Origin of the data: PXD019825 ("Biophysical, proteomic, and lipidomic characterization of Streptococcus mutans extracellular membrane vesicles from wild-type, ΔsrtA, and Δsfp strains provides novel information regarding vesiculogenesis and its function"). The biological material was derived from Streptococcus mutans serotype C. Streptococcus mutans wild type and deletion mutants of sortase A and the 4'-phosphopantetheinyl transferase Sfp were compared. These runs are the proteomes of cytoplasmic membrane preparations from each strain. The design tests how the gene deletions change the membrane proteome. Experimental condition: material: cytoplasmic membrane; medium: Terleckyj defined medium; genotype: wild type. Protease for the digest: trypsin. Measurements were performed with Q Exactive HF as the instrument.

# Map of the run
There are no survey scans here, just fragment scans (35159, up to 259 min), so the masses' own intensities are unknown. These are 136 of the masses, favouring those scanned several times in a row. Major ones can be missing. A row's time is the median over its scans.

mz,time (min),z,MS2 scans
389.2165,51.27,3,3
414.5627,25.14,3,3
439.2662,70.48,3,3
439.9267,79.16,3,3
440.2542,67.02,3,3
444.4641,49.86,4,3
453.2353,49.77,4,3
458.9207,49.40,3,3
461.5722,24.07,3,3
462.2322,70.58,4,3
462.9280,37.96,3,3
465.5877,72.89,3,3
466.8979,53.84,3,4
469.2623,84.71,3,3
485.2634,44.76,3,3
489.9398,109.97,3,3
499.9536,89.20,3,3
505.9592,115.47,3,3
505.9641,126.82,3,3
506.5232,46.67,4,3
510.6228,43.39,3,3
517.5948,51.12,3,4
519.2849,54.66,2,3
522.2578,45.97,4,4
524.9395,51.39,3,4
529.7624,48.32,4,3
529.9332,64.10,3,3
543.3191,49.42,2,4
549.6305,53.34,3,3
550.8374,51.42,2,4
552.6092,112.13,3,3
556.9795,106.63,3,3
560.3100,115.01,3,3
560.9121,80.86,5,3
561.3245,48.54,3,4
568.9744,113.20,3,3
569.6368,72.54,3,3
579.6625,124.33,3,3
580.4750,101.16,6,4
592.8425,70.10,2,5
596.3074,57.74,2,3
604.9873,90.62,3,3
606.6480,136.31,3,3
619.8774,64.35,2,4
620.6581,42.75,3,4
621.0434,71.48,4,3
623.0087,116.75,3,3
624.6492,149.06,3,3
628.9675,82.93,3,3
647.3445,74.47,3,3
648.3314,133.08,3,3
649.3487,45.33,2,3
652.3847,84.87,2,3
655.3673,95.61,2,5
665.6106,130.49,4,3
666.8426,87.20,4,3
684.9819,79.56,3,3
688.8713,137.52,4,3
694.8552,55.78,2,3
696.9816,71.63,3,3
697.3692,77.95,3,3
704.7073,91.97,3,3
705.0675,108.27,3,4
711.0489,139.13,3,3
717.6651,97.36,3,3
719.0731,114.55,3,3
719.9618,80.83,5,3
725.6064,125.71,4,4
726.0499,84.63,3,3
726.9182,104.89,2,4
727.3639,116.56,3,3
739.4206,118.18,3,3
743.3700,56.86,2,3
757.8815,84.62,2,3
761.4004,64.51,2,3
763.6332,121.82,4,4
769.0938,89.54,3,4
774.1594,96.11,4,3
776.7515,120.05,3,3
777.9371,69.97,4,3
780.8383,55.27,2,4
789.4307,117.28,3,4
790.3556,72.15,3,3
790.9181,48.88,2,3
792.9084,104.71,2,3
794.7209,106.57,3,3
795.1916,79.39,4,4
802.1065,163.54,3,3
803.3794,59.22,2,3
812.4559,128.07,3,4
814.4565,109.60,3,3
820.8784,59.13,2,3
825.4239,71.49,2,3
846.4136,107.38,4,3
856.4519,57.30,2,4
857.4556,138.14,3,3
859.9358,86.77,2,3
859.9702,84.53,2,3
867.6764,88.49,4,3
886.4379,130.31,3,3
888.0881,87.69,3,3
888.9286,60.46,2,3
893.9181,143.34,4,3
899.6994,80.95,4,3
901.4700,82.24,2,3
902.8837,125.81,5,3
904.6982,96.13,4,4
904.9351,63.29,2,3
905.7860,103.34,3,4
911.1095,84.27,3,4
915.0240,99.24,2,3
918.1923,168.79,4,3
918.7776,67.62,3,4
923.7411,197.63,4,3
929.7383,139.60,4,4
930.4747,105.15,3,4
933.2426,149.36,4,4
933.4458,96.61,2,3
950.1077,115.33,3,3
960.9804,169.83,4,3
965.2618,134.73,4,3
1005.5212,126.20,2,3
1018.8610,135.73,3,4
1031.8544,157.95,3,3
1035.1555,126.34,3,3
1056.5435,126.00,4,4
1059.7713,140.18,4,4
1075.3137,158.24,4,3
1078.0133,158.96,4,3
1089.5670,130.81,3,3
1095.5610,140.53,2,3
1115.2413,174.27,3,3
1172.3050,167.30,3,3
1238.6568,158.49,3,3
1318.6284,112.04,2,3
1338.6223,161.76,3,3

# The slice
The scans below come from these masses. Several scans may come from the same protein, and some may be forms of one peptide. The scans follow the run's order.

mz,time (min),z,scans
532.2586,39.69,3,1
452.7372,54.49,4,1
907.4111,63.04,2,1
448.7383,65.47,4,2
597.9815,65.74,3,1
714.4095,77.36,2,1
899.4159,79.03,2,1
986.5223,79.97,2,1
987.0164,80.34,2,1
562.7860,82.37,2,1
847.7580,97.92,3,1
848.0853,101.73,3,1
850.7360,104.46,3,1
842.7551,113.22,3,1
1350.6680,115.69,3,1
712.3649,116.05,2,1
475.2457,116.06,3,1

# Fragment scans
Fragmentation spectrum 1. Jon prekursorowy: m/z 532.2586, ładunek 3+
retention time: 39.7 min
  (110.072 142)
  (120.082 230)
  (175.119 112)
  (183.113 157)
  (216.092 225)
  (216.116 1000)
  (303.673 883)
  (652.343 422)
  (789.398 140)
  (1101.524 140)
Ranked matches:
  IDFTSQNHGYAVSR: uncertain, 60%
From: Carbamoyl phosphate synthase small chain (carA, Q8DUP4), if the peptide is right
Peaks accounted for: 110.072 [immonium H] | 120.082 [immonium F] | 175.119 [y1] | 652.343 [y6] | 789.398 [y7] | 1101.524 [y10-NH3]

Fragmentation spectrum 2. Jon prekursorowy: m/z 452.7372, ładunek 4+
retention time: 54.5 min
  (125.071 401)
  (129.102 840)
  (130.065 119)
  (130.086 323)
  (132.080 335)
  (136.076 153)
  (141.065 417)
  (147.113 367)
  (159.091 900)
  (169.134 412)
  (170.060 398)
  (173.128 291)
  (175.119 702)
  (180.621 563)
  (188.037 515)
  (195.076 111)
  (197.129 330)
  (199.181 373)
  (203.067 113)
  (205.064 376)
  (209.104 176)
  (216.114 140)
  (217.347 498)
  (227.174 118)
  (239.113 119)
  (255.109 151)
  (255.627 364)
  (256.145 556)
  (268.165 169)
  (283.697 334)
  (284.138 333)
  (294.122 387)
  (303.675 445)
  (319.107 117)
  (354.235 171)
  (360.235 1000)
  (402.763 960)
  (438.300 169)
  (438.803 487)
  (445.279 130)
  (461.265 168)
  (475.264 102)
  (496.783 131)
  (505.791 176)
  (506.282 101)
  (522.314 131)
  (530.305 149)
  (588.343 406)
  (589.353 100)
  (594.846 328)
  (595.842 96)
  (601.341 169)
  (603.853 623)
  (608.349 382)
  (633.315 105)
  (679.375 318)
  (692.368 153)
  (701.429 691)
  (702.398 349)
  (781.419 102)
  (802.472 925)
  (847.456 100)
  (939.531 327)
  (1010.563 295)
Ranked matches:
  GM[+15.9949]NPWPVAHTLLDGKR: secure, 99%
From: Methionyl-tRNA formyltransferase (fmt, Q8DVK4)
Peaks accounted for: 141.065 [b2-CH4SO] | 159.091 [y4+++] | 175.119 [y1] | 180.621 [y3++] | 205.064 [b2] | 255.109 [b3-CH4SO] | 268.165 [y7+++] | 319.107 [b3] | 360.235 [y3] | 461.265 [y8-H2O++] | 475.264 [y4] | 496.783 [y9-H2O++] | 505.791 [y9++] | 588.343 [y5] | 594.846 [y11-H2O++] | 603.853 [y11++] | 701.429 [y6] | 802.472 [y7] | 939.531 [y8] | 1010.563 [y9]

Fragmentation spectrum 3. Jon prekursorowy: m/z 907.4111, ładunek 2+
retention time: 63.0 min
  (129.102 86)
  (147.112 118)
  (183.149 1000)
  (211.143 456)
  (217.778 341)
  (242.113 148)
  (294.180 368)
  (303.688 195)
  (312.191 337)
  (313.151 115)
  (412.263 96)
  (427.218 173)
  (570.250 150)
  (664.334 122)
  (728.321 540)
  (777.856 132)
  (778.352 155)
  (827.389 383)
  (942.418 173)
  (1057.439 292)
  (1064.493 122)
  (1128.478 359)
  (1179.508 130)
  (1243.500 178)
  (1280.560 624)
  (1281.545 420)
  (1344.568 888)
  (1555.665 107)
Ranked matches:
  ASTPITDADDVGTM[+15.9949]FEK: secure, 99%
From: Methionyl-tRNA formyltransferase (fmt, Q8DVK4)
Peaks accounted for: 129.102 [y1-H2O] | 147.112 [y1] | 183.149 [internal-PI-CO] | 211.143 [internal-PI] | 242.113 [b3-H2O] | 294.180 [internal-TPI-H2O] | 312.191 [internal-TPI] | 427.218 [internal-PITD] | 570.250 [y4] | 728.321 [y6] | 777.856 [y14++] | 778.352 [y14++ 13C] | 827.389 [y7] | 942.418 [y8] | 1057.439 [y9] | 1128.478 [y10] | 1179.508 [y11-CH4SO] | 1243.500 [y11] | 1280.560 [y12-CH4SO] | 1344.568 [y12]

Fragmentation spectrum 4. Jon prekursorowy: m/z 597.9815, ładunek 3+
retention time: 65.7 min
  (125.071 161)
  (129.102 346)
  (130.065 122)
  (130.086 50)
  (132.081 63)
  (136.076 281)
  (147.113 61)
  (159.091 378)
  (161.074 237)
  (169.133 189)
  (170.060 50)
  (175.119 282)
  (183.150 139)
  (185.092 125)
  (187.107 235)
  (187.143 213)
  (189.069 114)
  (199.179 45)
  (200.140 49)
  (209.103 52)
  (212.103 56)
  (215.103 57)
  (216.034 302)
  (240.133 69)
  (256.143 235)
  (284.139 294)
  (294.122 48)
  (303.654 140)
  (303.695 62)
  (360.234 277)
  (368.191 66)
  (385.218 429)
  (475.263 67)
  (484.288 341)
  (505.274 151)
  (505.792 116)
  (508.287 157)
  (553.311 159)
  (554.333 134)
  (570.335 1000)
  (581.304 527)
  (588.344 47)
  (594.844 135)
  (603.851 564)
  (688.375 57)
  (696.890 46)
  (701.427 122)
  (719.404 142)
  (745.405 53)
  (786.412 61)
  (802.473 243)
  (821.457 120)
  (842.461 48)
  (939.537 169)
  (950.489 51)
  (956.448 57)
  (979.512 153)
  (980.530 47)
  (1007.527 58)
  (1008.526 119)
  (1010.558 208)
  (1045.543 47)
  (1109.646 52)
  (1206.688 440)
Compared with scan 2, this peptide measures about 16.00 Da lighter. The peaks in common include scan 2's y4, y5, y6, y7, y8, y9, y9++ and y11++. Moved by the same mass: that scan's b2 to 189.069.
Ranked matches:
  GMNPWPVAHTLLDGKR: secure, 99%
From: Methionyl-tRNA formyltransferase (fmt, Q8DVK4)
Peaks accounted for: 159.091 [immonium W] | 161.074 [a2] | 175.119 [y1] | 189.069 [b2] | 209.103 [internal-AH] | 212.103 [internal-NP] | 256.143 [internal-PW-CO] | 284.139 [internal-PW] | 360.234 [y3] | 475.263 [y4] | 505.792 [y9++] | 570.335 [y5-H2O] | 588.344 [y5] | 594.844 [y11-H2O++] | 603.851 [y11++] | 688.375 [y12-NH3++] | 696.890 [y12++] | 701.427 [y6] | 745.405 [y13++] | 802.473 [y7] | 939.537 [y8] | 1010.558 [y9] | 1109.646 [y10] | 1206.688 [y11]

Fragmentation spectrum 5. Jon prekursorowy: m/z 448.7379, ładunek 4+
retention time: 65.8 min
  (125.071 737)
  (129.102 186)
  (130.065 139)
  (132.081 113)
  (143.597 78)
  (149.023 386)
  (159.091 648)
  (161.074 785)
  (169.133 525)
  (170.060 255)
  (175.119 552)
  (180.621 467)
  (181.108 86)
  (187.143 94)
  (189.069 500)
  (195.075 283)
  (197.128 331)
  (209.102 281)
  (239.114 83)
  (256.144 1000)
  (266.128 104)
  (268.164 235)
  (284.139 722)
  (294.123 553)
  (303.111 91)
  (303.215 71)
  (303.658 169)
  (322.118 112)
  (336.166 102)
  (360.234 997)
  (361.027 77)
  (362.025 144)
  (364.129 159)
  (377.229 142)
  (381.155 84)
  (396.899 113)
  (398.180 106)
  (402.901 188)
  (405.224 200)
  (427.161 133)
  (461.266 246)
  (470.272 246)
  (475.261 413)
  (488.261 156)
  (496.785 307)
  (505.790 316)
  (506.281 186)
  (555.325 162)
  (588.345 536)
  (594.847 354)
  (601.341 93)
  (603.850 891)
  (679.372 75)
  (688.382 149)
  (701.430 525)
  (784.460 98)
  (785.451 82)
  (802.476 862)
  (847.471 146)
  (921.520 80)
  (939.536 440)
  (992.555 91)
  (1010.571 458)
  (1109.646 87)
The same neutral mass as scan 4, at another charge and at about the same time. Recurring here: scan 4's y5, y6, y7, y8, y9, y9++, y10 and y11++.
Ranked matches:
  GMNPWPVAHTLLDGKR: secure, 99%
From: Methionyl-tRNA formyltransferase (fmt, Q8DVK4)
Peaks accounted for: 143.597 [y2-NH3++] | 159.091 [y4+++] | 161.074 [a2] | 169.133 [internal-PV-CO] | 175.119 [y1] | 180.621 [y3++] | 181.108 [internal-AH-CO] | 189.069 [b2] | 197.128 [internal-PV] | 209.102 [internal-AH] | 239.114 [internal-HT] | 256.144 [internal-PW-CO] | 268.164 [y7+++] | 284.139 [internal-PW] | 303.111 [b3] | 303.215 [y2] | 360.234 [y3] | 398.180 [internal-NPW] | 402.901 [y11+++] | 405.224 [internal-PVAH] | 461.266 [y8-H2O++] | 470.272 [y8++] | 475.261 [y4] | 496.785 [y9-H2O++] | 505.790 [y9++] | 555.325 [y10++] | 588.345 [y5] | 594.847 [y11-H2O++] | 603.850 [y11++] | 688.382 [y12-NH3++] | 701.430 [y6] | 784.460 [y7-H2O] | 785.451 [y7-NH3] | 802.476 [y7] | 921.520 [y8-H2O] | 939.536 [y8] | 992.555 [y9-H2O] | 1010.571 [y9] | 1109.646 [y10]

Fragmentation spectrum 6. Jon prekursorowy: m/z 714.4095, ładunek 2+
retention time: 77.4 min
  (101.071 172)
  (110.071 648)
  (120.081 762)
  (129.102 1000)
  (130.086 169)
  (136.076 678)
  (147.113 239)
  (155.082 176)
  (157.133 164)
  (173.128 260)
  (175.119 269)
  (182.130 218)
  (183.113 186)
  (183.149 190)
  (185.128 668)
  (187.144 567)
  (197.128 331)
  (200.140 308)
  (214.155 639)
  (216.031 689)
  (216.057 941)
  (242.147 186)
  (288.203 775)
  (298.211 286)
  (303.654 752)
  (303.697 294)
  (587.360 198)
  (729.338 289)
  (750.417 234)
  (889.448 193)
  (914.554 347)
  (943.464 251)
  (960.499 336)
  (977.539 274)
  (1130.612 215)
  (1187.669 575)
Ranked matches:
  ALIVAAN[+0.9840]QDALSLK: uncertain, 40%
  ALIVAANQ[+0.9840]DALSLK: outside chance, 35%
Localization is not certain.
From: Methionyl-tRNA formyltransferase (fmt, Q8DVK4), if the peptide is right
Peaks accounted for under the best match: 101.071 [immonium Q] | 129.102 [y1-H2O] | 130.086 [y1-NH3] | 147.113 [y1] | 157.133 [a2] | 185.128 [b2] | 298.211 [b3] | 889.448 [y8] | 943.464 [y9-NH3] | 960.499 [y9] | 1130.612 [y11]

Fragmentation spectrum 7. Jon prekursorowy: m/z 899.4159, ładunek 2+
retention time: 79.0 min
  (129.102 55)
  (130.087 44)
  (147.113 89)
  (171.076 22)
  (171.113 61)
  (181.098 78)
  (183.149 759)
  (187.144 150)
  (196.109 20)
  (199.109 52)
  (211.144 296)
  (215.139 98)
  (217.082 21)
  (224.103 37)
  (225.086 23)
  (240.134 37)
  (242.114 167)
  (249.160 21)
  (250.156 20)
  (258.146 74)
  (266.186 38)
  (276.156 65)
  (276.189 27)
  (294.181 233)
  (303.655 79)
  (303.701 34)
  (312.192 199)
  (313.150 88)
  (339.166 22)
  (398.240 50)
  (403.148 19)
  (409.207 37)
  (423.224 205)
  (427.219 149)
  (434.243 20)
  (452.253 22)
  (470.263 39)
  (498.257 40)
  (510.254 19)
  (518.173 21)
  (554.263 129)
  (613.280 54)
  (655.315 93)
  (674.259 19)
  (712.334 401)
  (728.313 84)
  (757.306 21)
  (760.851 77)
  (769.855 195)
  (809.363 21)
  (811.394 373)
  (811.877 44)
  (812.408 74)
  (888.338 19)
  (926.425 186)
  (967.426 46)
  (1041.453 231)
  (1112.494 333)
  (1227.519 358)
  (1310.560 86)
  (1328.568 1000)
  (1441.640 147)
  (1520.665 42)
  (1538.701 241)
Compared with scan 3, this peptide measures about 15.99 Da lighter. The peaks in common include scan 3's y1. Shifted by that mass: that scan's y4 to 554.263, y6 to 712.334, y7 to 811.394, y8 to 926.425, y9 to 1041.453.
Ranked matches:
  ASTPITDADDVGTMFEK: secure, 99%
From: Methionyl-tRNA formyltransferase (fmt, Q8DVK4)
Peaks accounted for: 129.102 [y1-H2O] | 130.087 [y1-NH3] | 147.113 [y1] | 171.113 [internal-TP-CO] | 181.098 [internal-TP-H2O] | 183.149 [internal-PI-CO] | 187.144 [internal-IT-CO] | 199.109 [internal-TP] | 211.144 [internal-PI] | 215.139 [internal-IT] | 217.082 [internal-TD] | 242.114 [b3-H2O] | 258.146 [y2-H2O] | 276.156 [y2] | 294.181 [internal-TPI-H2O] | 312.192 [internal-TPI] | 339.166 [b4-H2O] | 403.148 [internal-TDAD] | 423.224 [y3] | 427.219 [internal-PITD] | 452.253 [b5-H2O] | 470.263 [b5] | 498.257 [internal-PITDA] | 554.263 [y4] | 613.280 [internal-PITDAD] | 655.315 [y5] | 712.334 [y6] | 760.851 [y14-H2O++] | 769.855 [y14++] | 811.394 [y7] | 926.425 [y8] | 1041.453 [y9] | 1112.494 [y10] | 1227.519 [y11] | 1310.560 [y12-H2O] | 1328.568 [y12] | 1441.640 [y13] | 1538.701 [y14]

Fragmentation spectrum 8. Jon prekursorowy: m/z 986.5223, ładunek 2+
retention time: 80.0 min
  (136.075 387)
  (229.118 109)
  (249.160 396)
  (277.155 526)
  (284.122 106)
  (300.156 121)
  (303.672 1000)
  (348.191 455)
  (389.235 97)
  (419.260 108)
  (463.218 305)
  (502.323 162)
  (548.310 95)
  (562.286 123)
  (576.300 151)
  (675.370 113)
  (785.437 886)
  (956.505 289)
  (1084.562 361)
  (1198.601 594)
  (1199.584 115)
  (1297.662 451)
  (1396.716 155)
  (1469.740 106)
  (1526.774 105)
Ranked matches:
  IYAVEVVNGAGNPGEIIEK: secure, 99%
From: Methionyl-tRNA formyltransferase (fmt, Q8DVK4)
Peaks accounted for: 136.075 [immonium Y] | 229.118 [internal-VE] | 249.160 [a2] | 277.155 [b2] | 284.122 [internal-PGE] | 300.156 [internal-AVE] | 348.191 [b3] | 389.235 [y3] | 463.218 [internal-YAVE] | 502.323 [y4] | 548.310 [a5] | 576.300 [b5] | 675.370 [b6] | 785.437 [y7] | 956.505 [y9] | 1084.562 [y11] | 1198.601 [y12] | 1297.662 [y13]

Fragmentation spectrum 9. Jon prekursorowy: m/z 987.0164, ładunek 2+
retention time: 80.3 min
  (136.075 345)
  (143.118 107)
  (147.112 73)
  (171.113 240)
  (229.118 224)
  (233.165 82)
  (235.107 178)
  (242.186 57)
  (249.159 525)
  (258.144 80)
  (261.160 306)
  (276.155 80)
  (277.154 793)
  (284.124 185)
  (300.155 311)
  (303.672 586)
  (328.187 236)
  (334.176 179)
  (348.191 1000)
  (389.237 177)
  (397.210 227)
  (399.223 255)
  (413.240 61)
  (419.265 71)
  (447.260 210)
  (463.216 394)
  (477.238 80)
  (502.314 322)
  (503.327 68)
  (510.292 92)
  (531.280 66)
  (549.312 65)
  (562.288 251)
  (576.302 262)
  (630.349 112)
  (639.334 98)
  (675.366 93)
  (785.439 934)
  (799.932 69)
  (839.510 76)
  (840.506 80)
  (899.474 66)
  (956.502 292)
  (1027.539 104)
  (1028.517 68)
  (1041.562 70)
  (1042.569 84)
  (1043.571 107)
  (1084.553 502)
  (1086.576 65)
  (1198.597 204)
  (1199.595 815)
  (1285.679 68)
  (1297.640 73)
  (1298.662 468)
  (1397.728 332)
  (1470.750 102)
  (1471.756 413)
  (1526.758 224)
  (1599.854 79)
Against scan 8, this peptide measures about 0.99 Da heavier. Recurring here: scan 8's b3, b5, b6, y3, y4, y7, y9 and y11. Shifted by that mass: scan 8's y12 to 1199.595, y13 to 1298.662.
Ranked matches:
  IYAVEVVN[+0.9840]GAGNPGEIIEK: secure, 98%
From: Methionyl-tRNA formyltransferase (fmt, Q8DVK4)
Peaks accounted for: 136.075 [immonium Y] | 143.118 [internal-AV-CO] | 147.112 [y1] | 171.113 [internal-AV] | 229.118 [internal-VE] | 235.107 [internal-YA] | 249.159 [a2] | 258.144 [y2-H2O] | 276.155 [y2] | 277.154 [b2] | 284.124 [internal-PGE] | 300.155 [internal-AVE] | 328.187 [internal-VEV] | 334.176 [internal-YAV] | 348.191 [b3] | 389.237 [y3] | 397.210 [internal-PGEI] | 399.223 [internal-AVEV] | 413.240 [internal-GEII] | 419.265 [a4] | 447.260 [b4] | 463.216 [internal-YAVE] | 502.314 [y4] | 510.292 [internal-PGEII] | 576.302 [b5] | 639.334 [internal-PGEIIE] | 675.366 [b6] | 785.439 [y7] | 899.474 [y8] | 956.502 [y9] | 1027.539 [y10] | 1084.553 [y11] | 1199.595 [y12] | 1298.662 [y13] | 1397.728 [y14] | 1526.758 [y15]

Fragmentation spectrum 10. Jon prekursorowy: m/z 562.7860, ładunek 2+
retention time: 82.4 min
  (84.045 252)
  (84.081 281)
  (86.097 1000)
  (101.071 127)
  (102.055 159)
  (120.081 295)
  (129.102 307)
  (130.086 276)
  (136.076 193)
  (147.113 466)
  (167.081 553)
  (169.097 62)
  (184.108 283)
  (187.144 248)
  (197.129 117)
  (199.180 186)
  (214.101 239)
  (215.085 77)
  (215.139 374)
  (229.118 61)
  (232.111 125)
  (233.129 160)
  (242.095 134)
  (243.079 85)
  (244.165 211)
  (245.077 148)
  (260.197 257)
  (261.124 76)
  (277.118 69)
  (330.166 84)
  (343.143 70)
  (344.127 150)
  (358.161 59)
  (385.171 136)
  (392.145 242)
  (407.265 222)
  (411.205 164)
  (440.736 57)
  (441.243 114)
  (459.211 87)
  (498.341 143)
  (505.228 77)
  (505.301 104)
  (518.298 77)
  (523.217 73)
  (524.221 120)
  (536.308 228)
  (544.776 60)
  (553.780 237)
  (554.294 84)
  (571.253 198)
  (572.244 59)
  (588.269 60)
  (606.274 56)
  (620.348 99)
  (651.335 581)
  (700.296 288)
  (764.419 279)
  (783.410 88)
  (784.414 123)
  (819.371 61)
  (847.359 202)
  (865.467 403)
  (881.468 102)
Ranked matches:
  QMTLDEFLK: secure, 99%
From: Carbamoyl phosphate synthase small chain (carA, Q8DUP4)
Peaks accounted for: 84.045 [immonium E-H2O] | 84.081 [immonium K-NH3] | 86.097 [immonium L/I] | 101.071 [a1] | 102.055 [immonium E] | 120.081 [immonium F] | 129.102 [y1-H2O] | 130.086 [y1-NH3] | 147.113 [y1] | 187.144 [internal-TL-CO] | 197.129 [internal-TL-H2O] | 215.139 [internal-TL] | 229.118 [internal-LD] | 232.111 [a2] | 242.095 [b2-H2O] | 243.079 [b2-NH3] | 245.077 [internal-DE] | 260.197 [y2] | 277.118 [internal-EF] | 330.166 [internal-TLD] | 343.143 [b3-H2O] | 344.127 [b3-NH3] | 358.161 [internal-LDE] | 392.145 [internal-DEF] | 407.265 [y3] | 459.211 [internal-TLDE] | 505.228 [internal-LDEF] | 518.298 [y4-H2O] | 536.308 [y4] | 553.780 [precursor-H2O++] | 571.253 [b5-H2O] | 572.244 [b5-NH3] | 651.335 [y5] | 700.296 [b6-H2O] | 764.419 [y6] | 847.359 [b7-H2O] | 865.467 [y7]

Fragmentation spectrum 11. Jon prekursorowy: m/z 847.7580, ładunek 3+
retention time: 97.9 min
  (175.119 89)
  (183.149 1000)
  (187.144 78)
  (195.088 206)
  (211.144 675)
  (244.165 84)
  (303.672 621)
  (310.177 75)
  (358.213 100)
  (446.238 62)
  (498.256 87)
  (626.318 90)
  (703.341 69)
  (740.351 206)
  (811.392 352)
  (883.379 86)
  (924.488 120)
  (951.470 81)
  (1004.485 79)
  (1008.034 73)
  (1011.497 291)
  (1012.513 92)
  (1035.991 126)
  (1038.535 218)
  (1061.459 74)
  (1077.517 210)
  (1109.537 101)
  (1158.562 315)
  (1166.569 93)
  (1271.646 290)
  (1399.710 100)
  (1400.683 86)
Ranked matches:
  IPIFGIC[+57.0215]M[+15.9949]GHQLFSLANGASTYK: secure, 99%
From: Carbamoyl phosphate synthase small chain (carA, Q8DUP4)
Peaks accounted for: 183.149 [a2] | 195.088 [internal-GH] | 211.144 [b2] | 310.177 [y2] | 358.213 [internal-PIF] | 498.256 [y4] | 626.318 [y6] | 740.351 [y7] | 811.392 [y8] | 924.488 [y9] | 1011.497 [y10] | 1035.991 [y19++] | 1077.517 [y20-CH4SO++] | 1109.537 [y20++] | 1158.562 [y11] | 1271.646 [y12] | 1399.710 [y13]

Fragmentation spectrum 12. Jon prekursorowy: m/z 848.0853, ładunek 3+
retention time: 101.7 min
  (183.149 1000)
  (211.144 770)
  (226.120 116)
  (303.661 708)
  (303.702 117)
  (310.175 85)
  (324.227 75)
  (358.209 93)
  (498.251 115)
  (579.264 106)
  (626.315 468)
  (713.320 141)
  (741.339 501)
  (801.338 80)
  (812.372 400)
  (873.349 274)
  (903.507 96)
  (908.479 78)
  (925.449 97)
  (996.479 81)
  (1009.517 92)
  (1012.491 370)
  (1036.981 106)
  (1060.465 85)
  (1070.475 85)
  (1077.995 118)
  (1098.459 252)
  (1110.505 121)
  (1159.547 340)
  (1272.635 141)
Relative to scan 11, the neutral mass is about 0.98 Da heavier. The peaks in common include scan 11's b2, y2, y4 and y6. Moved by the same mass: that scan's y7 to 741.339, y8 to 812.372, y9 to 925.449, y10 to 1012.491, y11 to 1159.547.
Ranked matches:
  IPIFGIC[+57.0215]M[+15.9949]GHQLFSLAN[+0.9840]GASTYK: secure, 99%
From: Carbamoyl phosphate synthase small chain (carA, Q8DUP4)
Peaks accounted for: 183.149 [a2] | 211.144 [b2] | 310.175 [y2] | 324.227 [b3] | 358.209 [internal-PIF] | 498.251 [y4] | 626.315 [y6] | 741.339 [y7] | 812.372 [y8] | 925.449 [y9] | 1012.491 [y10] | 1159.547 [y11] | 1272.635 [y12]

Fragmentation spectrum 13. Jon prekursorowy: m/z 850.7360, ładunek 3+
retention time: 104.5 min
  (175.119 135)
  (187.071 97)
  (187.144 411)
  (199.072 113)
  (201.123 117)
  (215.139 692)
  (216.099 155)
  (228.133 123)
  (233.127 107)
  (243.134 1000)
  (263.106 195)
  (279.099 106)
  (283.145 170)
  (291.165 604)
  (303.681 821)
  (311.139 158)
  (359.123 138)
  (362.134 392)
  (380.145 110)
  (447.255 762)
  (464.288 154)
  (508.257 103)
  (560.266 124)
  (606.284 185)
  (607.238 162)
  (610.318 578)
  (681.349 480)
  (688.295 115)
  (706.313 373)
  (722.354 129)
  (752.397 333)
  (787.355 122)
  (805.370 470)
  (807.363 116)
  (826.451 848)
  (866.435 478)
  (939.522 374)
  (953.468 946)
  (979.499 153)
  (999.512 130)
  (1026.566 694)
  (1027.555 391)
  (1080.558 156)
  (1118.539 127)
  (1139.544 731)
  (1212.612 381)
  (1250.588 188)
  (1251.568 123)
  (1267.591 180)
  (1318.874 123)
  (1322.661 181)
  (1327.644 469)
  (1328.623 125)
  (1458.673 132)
Ranked matches:
  FTNEDVVYDTVQWSNAAYGVGSK: probable, 90%
From: Putative reductase (A0A0A1H7R0)
Peaks accounted for: 291.165 [y3] | 362.134 [internal-YDT-H2O] | 380.145 [internal-YDT] | 447.255 [y5] | 607.238 [b5] | 610.318 [y6] | 681.349 [y7] | 688.295 [b6-H2O] | 752.397 [y8] | 787.355 [b7-H2O] | 805.370 [b7] | 866.435 [y9] | 953.468 [y10] | 1139.544 [y11] | 1250.588 [y12-NH3] | 1267.591 [y12]
Probably mixed in: IEMDGESIGSFAFAVK, charge 2, m/z 850.91; its peaks: 243.134 [b2] | 464.288 [y4] | 939.522 [y9] | 1026.566 [y10] | 1327.644 [y13]

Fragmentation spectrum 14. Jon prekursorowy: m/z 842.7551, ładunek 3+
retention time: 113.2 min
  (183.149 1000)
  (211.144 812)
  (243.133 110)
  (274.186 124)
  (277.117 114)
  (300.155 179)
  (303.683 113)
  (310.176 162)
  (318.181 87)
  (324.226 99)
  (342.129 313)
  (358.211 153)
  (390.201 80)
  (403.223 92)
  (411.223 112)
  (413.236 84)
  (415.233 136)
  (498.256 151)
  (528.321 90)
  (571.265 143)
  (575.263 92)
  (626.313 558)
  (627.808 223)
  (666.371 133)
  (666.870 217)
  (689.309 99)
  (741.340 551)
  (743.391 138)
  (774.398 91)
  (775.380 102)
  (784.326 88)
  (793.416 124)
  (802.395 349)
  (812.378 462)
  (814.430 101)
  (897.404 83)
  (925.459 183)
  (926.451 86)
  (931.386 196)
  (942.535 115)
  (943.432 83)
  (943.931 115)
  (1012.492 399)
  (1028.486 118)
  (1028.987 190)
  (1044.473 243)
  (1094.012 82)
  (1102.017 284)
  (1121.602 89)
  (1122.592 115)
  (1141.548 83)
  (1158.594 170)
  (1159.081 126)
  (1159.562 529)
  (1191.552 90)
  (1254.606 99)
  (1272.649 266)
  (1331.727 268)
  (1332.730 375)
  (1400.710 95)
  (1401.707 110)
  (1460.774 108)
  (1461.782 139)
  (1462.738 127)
Compared with scan 12, the neutral mass is about 15.99 Da lighter. The peaks in common include that scan's y4, y6, y7, y8, y9, y10, y11 and y12.
Ranked matches:
  IPIFGIC[+57.0215]MGHQLFSLAN[+0.9840]GASTYK: secure, 99%
From: Carbamoyl phosphate synthase small chain (carA, Q8DUP4)
Peaks accounted for: 183.149 [a2] | 211.144 [b2] | 300.155 [internal-LAN[+0.9840]] | 310.176 [y2] | 318.181 [internal-IFG] | 324.226 [b3] | 358.211 [internal-PIF] | 411.223 [y3] | 415.233 [internal-PIFG] | 498.256 [y4] | 528.321 [b5] | 626.313 [y6] | 627.808 [b11++] | 741.340 [y7] | 812.378 [y8] | 925.459 [y9] | 943.432 [y17++] | 943.931 [y17++ 13C] | 1012.492 [y10] | 1028.486 [y19++] | 1028.987 [y19++ 13C] | 1102.017 [y20++] | 1141.548 [y11-H2O] | 1159.562 [y11] | 1254.606 [b11] | 1272.649 [y12] | 1400.710 [y13] | 1401.707 [y13 13C]

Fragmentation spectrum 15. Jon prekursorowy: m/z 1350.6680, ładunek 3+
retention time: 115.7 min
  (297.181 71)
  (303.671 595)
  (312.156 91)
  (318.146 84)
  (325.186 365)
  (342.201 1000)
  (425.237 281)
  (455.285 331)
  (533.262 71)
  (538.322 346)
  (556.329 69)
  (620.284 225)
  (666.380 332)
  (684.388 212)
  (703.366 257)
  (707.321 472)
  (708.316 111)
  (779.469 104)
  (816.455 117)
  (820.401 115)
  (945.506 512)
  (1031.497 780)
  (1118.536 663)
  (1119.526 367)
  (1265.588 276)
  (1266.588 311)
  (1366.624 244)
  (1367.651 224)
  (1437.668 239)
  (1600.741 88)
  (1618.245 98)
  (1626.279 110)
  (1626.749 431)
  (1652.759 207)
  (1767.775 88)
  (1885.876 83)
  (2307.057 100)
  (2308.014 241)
Ranked matches:
  DLLLQTLPGYLSGKIEPQ[+0.9840]AQDDSQATFSPNISSQEEK via the M+1 peak: uncertain, 45%
  DLLLQTLPGYLSGKIEPQAQ[+0.9840]DDSQATFSPNISSQEEK via the M+1 peak: outside chance, 35%
  DLLLQTLPGYLSGKIEPQAQDDSQ[+0.9840]ATFSPNISSQEEK via the M+1 peak: outside chance, 5%
From: Methionyl-tRNA formyltransferase (fmt, Q8DVK4)
Peaks accounted for under the best match: 325.186 [internal-PNI] | 342.201 [b3] | 455.285 [b4] | 533.262 [y4] | 620.284 [y5] | 666.380 [b6-H2O] | 684.388 [b6] | 707.321 [y6] | 779.469 [b7-H2O] | 820.401 [y7] | 1031.497 [y9] | 1118.536 [y10] | 1265.588 [y11] | 1266.588 [y23-H2O++] | 1366.624 [y12] | 1437.668 [y13] | 1618.245 [y30-NH3++] | 1626.749 [y30++] | 1652.759 [y15] | 1767.775 [y16] | 2308.014 [y21]

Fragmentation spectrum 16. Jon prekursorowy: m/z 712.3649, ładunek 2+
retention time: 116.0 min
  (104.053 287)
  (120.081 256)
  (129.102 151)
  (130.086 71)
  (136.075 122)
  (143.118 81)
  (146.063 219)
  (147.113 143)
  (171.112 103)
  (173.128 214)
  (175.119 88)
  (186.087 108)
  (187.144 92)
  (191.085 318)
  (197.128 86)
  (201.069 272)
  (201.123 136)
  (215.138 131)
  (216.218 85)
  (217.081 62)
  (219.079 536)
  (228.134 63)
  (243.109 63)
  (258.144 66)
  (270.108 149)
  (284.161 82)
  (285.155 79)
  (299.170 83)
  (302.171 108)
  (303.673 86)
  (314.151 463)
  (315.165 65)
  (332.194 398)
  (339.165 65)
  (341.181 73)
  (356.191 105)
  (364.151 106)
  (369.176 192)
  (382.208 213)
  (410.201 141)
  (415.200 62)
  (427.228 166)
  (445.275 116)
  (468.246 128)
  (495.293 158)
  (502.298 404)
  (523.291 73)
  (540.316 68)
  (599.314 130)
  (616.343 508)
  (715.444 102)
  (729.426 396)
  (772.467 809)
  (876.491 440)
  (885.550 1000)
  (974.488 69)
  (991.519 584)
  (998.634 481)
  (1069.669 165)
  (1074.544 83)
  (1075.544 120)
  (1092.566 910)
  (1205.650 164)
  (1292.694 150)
Ranked matches:
  MSITDFLNGLGQK: secure, 99%
From: Methionyl-tRNA formyltransferase (fmt, Q8DVK4)
Peaks accounted for: 104.053 [immonium M] | 120.081 [immonium F] | 129.102 [y1-H2O] | 130.086 [y1-NH3] | 147.113 [y1] | 173.128 [internal-SI-CO] | 186.087 [internal-GQ] | 187.144 [internal-IT-CO] | 191.085 [a2] | 197.128 [internal-IT-H2O] | 201.069 [b2-H2O] | 201.123 [internal-SI] | 215.138 [internal-IT] | 217.081 [internal-TD] | 219.079 [b2] | 228.134 [internal-LN] | 258.144 [y2-NH3] | 284.161 [internal-SIT-H2O] | 285.155 [internal-LNG] | 299.170 [internal-LGQ] | 302.171 [internal-SIT] | 314.151 [b3-H2O] | 315.165 [y3-NH3] | 332.194 [y3] | 364.151 [internal-TDF] | 415.200 [b4-H2O] | 445.275 [y4] | 502.298 [y5] | 599.314 [y6-NH3] | 616.343 [y6] | 729.426 [y7] | 876.491 [y8] | 974.488 [y9-NH3] | 991.519 [y9] | 1075.544 [y10-NH3] | 1092.566 [y10] | 1205.650 [y11]
Probably mixed in: LGANAILGVSIAVAR, charge 2, m/z 712.93; its peaks: 171.112 [b2] | 175.119 [y1] | 356.191 [b4] | 427.228 [b5] | 540.316 [b6] | 715.444 [y7] | 772.467 [y8] | 885.550 [y9] | 998.634 [y10] | 1069.669 [y11]

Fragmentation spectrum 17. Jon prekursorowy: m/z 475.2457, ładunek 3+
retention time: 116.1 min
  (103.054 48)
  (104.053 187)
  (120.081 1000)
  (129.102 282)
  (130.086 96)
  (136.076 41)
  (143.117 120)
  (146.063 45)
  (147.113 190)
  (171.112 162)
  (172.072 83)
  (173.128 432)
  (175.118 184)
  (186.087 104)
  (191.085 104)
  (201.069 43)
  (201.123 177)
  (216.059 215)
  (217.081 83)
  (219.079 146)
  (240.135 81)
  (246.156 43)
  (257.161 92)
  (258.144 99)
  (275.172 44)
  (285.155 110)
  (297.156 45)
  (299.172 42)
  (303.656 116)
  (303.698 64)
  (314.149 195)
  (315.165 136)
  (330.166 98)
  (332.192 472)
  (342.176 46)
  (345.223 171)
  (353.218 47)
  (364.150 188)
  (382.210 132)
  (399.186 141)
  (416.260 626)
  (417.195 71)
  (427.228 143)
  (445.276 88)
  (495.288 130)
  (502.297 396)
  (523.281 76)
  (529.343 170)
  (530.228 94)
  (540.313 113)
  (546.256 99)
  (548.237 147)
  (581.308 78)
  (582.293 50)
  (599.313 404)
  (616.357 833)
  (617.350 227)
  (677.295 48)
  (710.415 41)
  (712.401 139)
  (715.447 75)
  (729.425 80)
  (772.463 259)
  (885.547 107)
The same neutral mass as scan 16, in a different charge state and at about the same time. Shared peaks include scan 16's b2, y1, y3, y4, y5 and y7.
Ranked matches:
  MSITDFLNGLGQK: secure, 99%
From: Methionyl-tRNA formyltransferase (fmt, Q8DVK4)
Peaks accounted for: 104.053 [immonium M] | 120.081 [immonium F] | 129.102 [y1-H2O] | 130.086 [y1-NH3] | 147.113 [y1] | 191.085 [a2] | 201.069 [b2-H2O] | 219.079 [b2] | 257.161 [y2-H2O] | 258.144 [y2-NH3] | 275.172 [y2] | 285.155 [internal-LNG] | 299.172 [internal-LGQ] | 314.149 [b3-H2O] | 315.165 [y3-NH3] | 330.166 [internal-ITD] | 332.192 [y3] | 342.176 [internal-NGLG] | 364.150 [internal-TDF] | 417.195 [internal-SITD] | 445.276 [y4] | 502.297 [y5] | 530.228 [b5-H2O] | 548.237 [b5] | 599.313 [y6-NH3] | 677.295 [b6-H2O] | 712.401 [y7-NH3] | 729.425 [y7]

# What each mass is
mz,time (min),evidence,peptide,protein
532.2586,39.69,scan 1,IDFTSQNHGYAVSR (uncertain),"carA, if the peptide is right"
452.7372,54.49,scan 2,GM[+15.9949]NPWPVAHTLLDGKR,fmt
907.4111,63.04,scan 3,ASTPITDADDVGTM[+15.9949]FEK,fmt
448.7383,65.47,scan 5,GMNPWPVAHTLLDGKR,fmt
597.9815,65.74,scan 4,GMNPWPVAHTLLDGKR,fmt
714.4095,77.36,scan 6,ALIVAAN[+0.9840]QDALSLK (only a guess),"fmt, if the peptide is right"
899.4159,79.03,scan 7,ASTPITDADDVGTMFEK,fmt
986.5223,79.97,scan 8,IYAVEVVNGAGNPGEIIEK,fmt
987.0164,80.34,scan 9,IYAVEVVN[+0.9840]GAGNPGEIIEK,fmt
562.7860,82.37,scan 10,QMTLDEFLK,carA
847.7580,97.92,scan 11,IPIFGIC[+57.0215]M[+15.9949]GHQLFSLANGASTYK,carA
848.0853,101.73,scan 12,IPIFGIC[+57.0215]M[+15.9949]GHQLFSLAN[+0.9840]GASTYK,carA
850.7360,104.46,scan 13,FTNEDVVYDTVQWSNAAYGVGSK,Putative reductase (A0A0A1H7R0)
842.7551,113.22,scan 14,IPIFGIC[+57.0215]MGHQLFSLAN[+0.9840]GASTYK,carA
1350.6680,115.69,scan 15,DLLLQTLPGYLSGKIEPQ[+0.9840]AQDDSQATFSPNISSQEEK via the M+1 peak (uncertain),fmt
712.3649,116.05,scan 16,MSITDFLNGLGQK,fmt
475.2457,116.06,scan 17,MSITDFLNGLGQK,fmt

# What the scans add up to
- Scans 2, 3, 4, 5, 7, 8, 9, 15, 16 and 17: 5 peptides of Methionyl-tRNA formyltransferase (fmt, Q8DVK4). These scans cover residues 152-168, 175-211, 227-242, 245-263 and 290-302 of its 311 residues. Scan 6 may belong here too.
- Scans 10, 11, 12 and 14: 2 peptides of Carbamoyl phosphate synthase small chain (carA, Q8DUP4). These scans cover residues 94-102 and 241-263 of its 362 residues. Scan 1 may belong here too.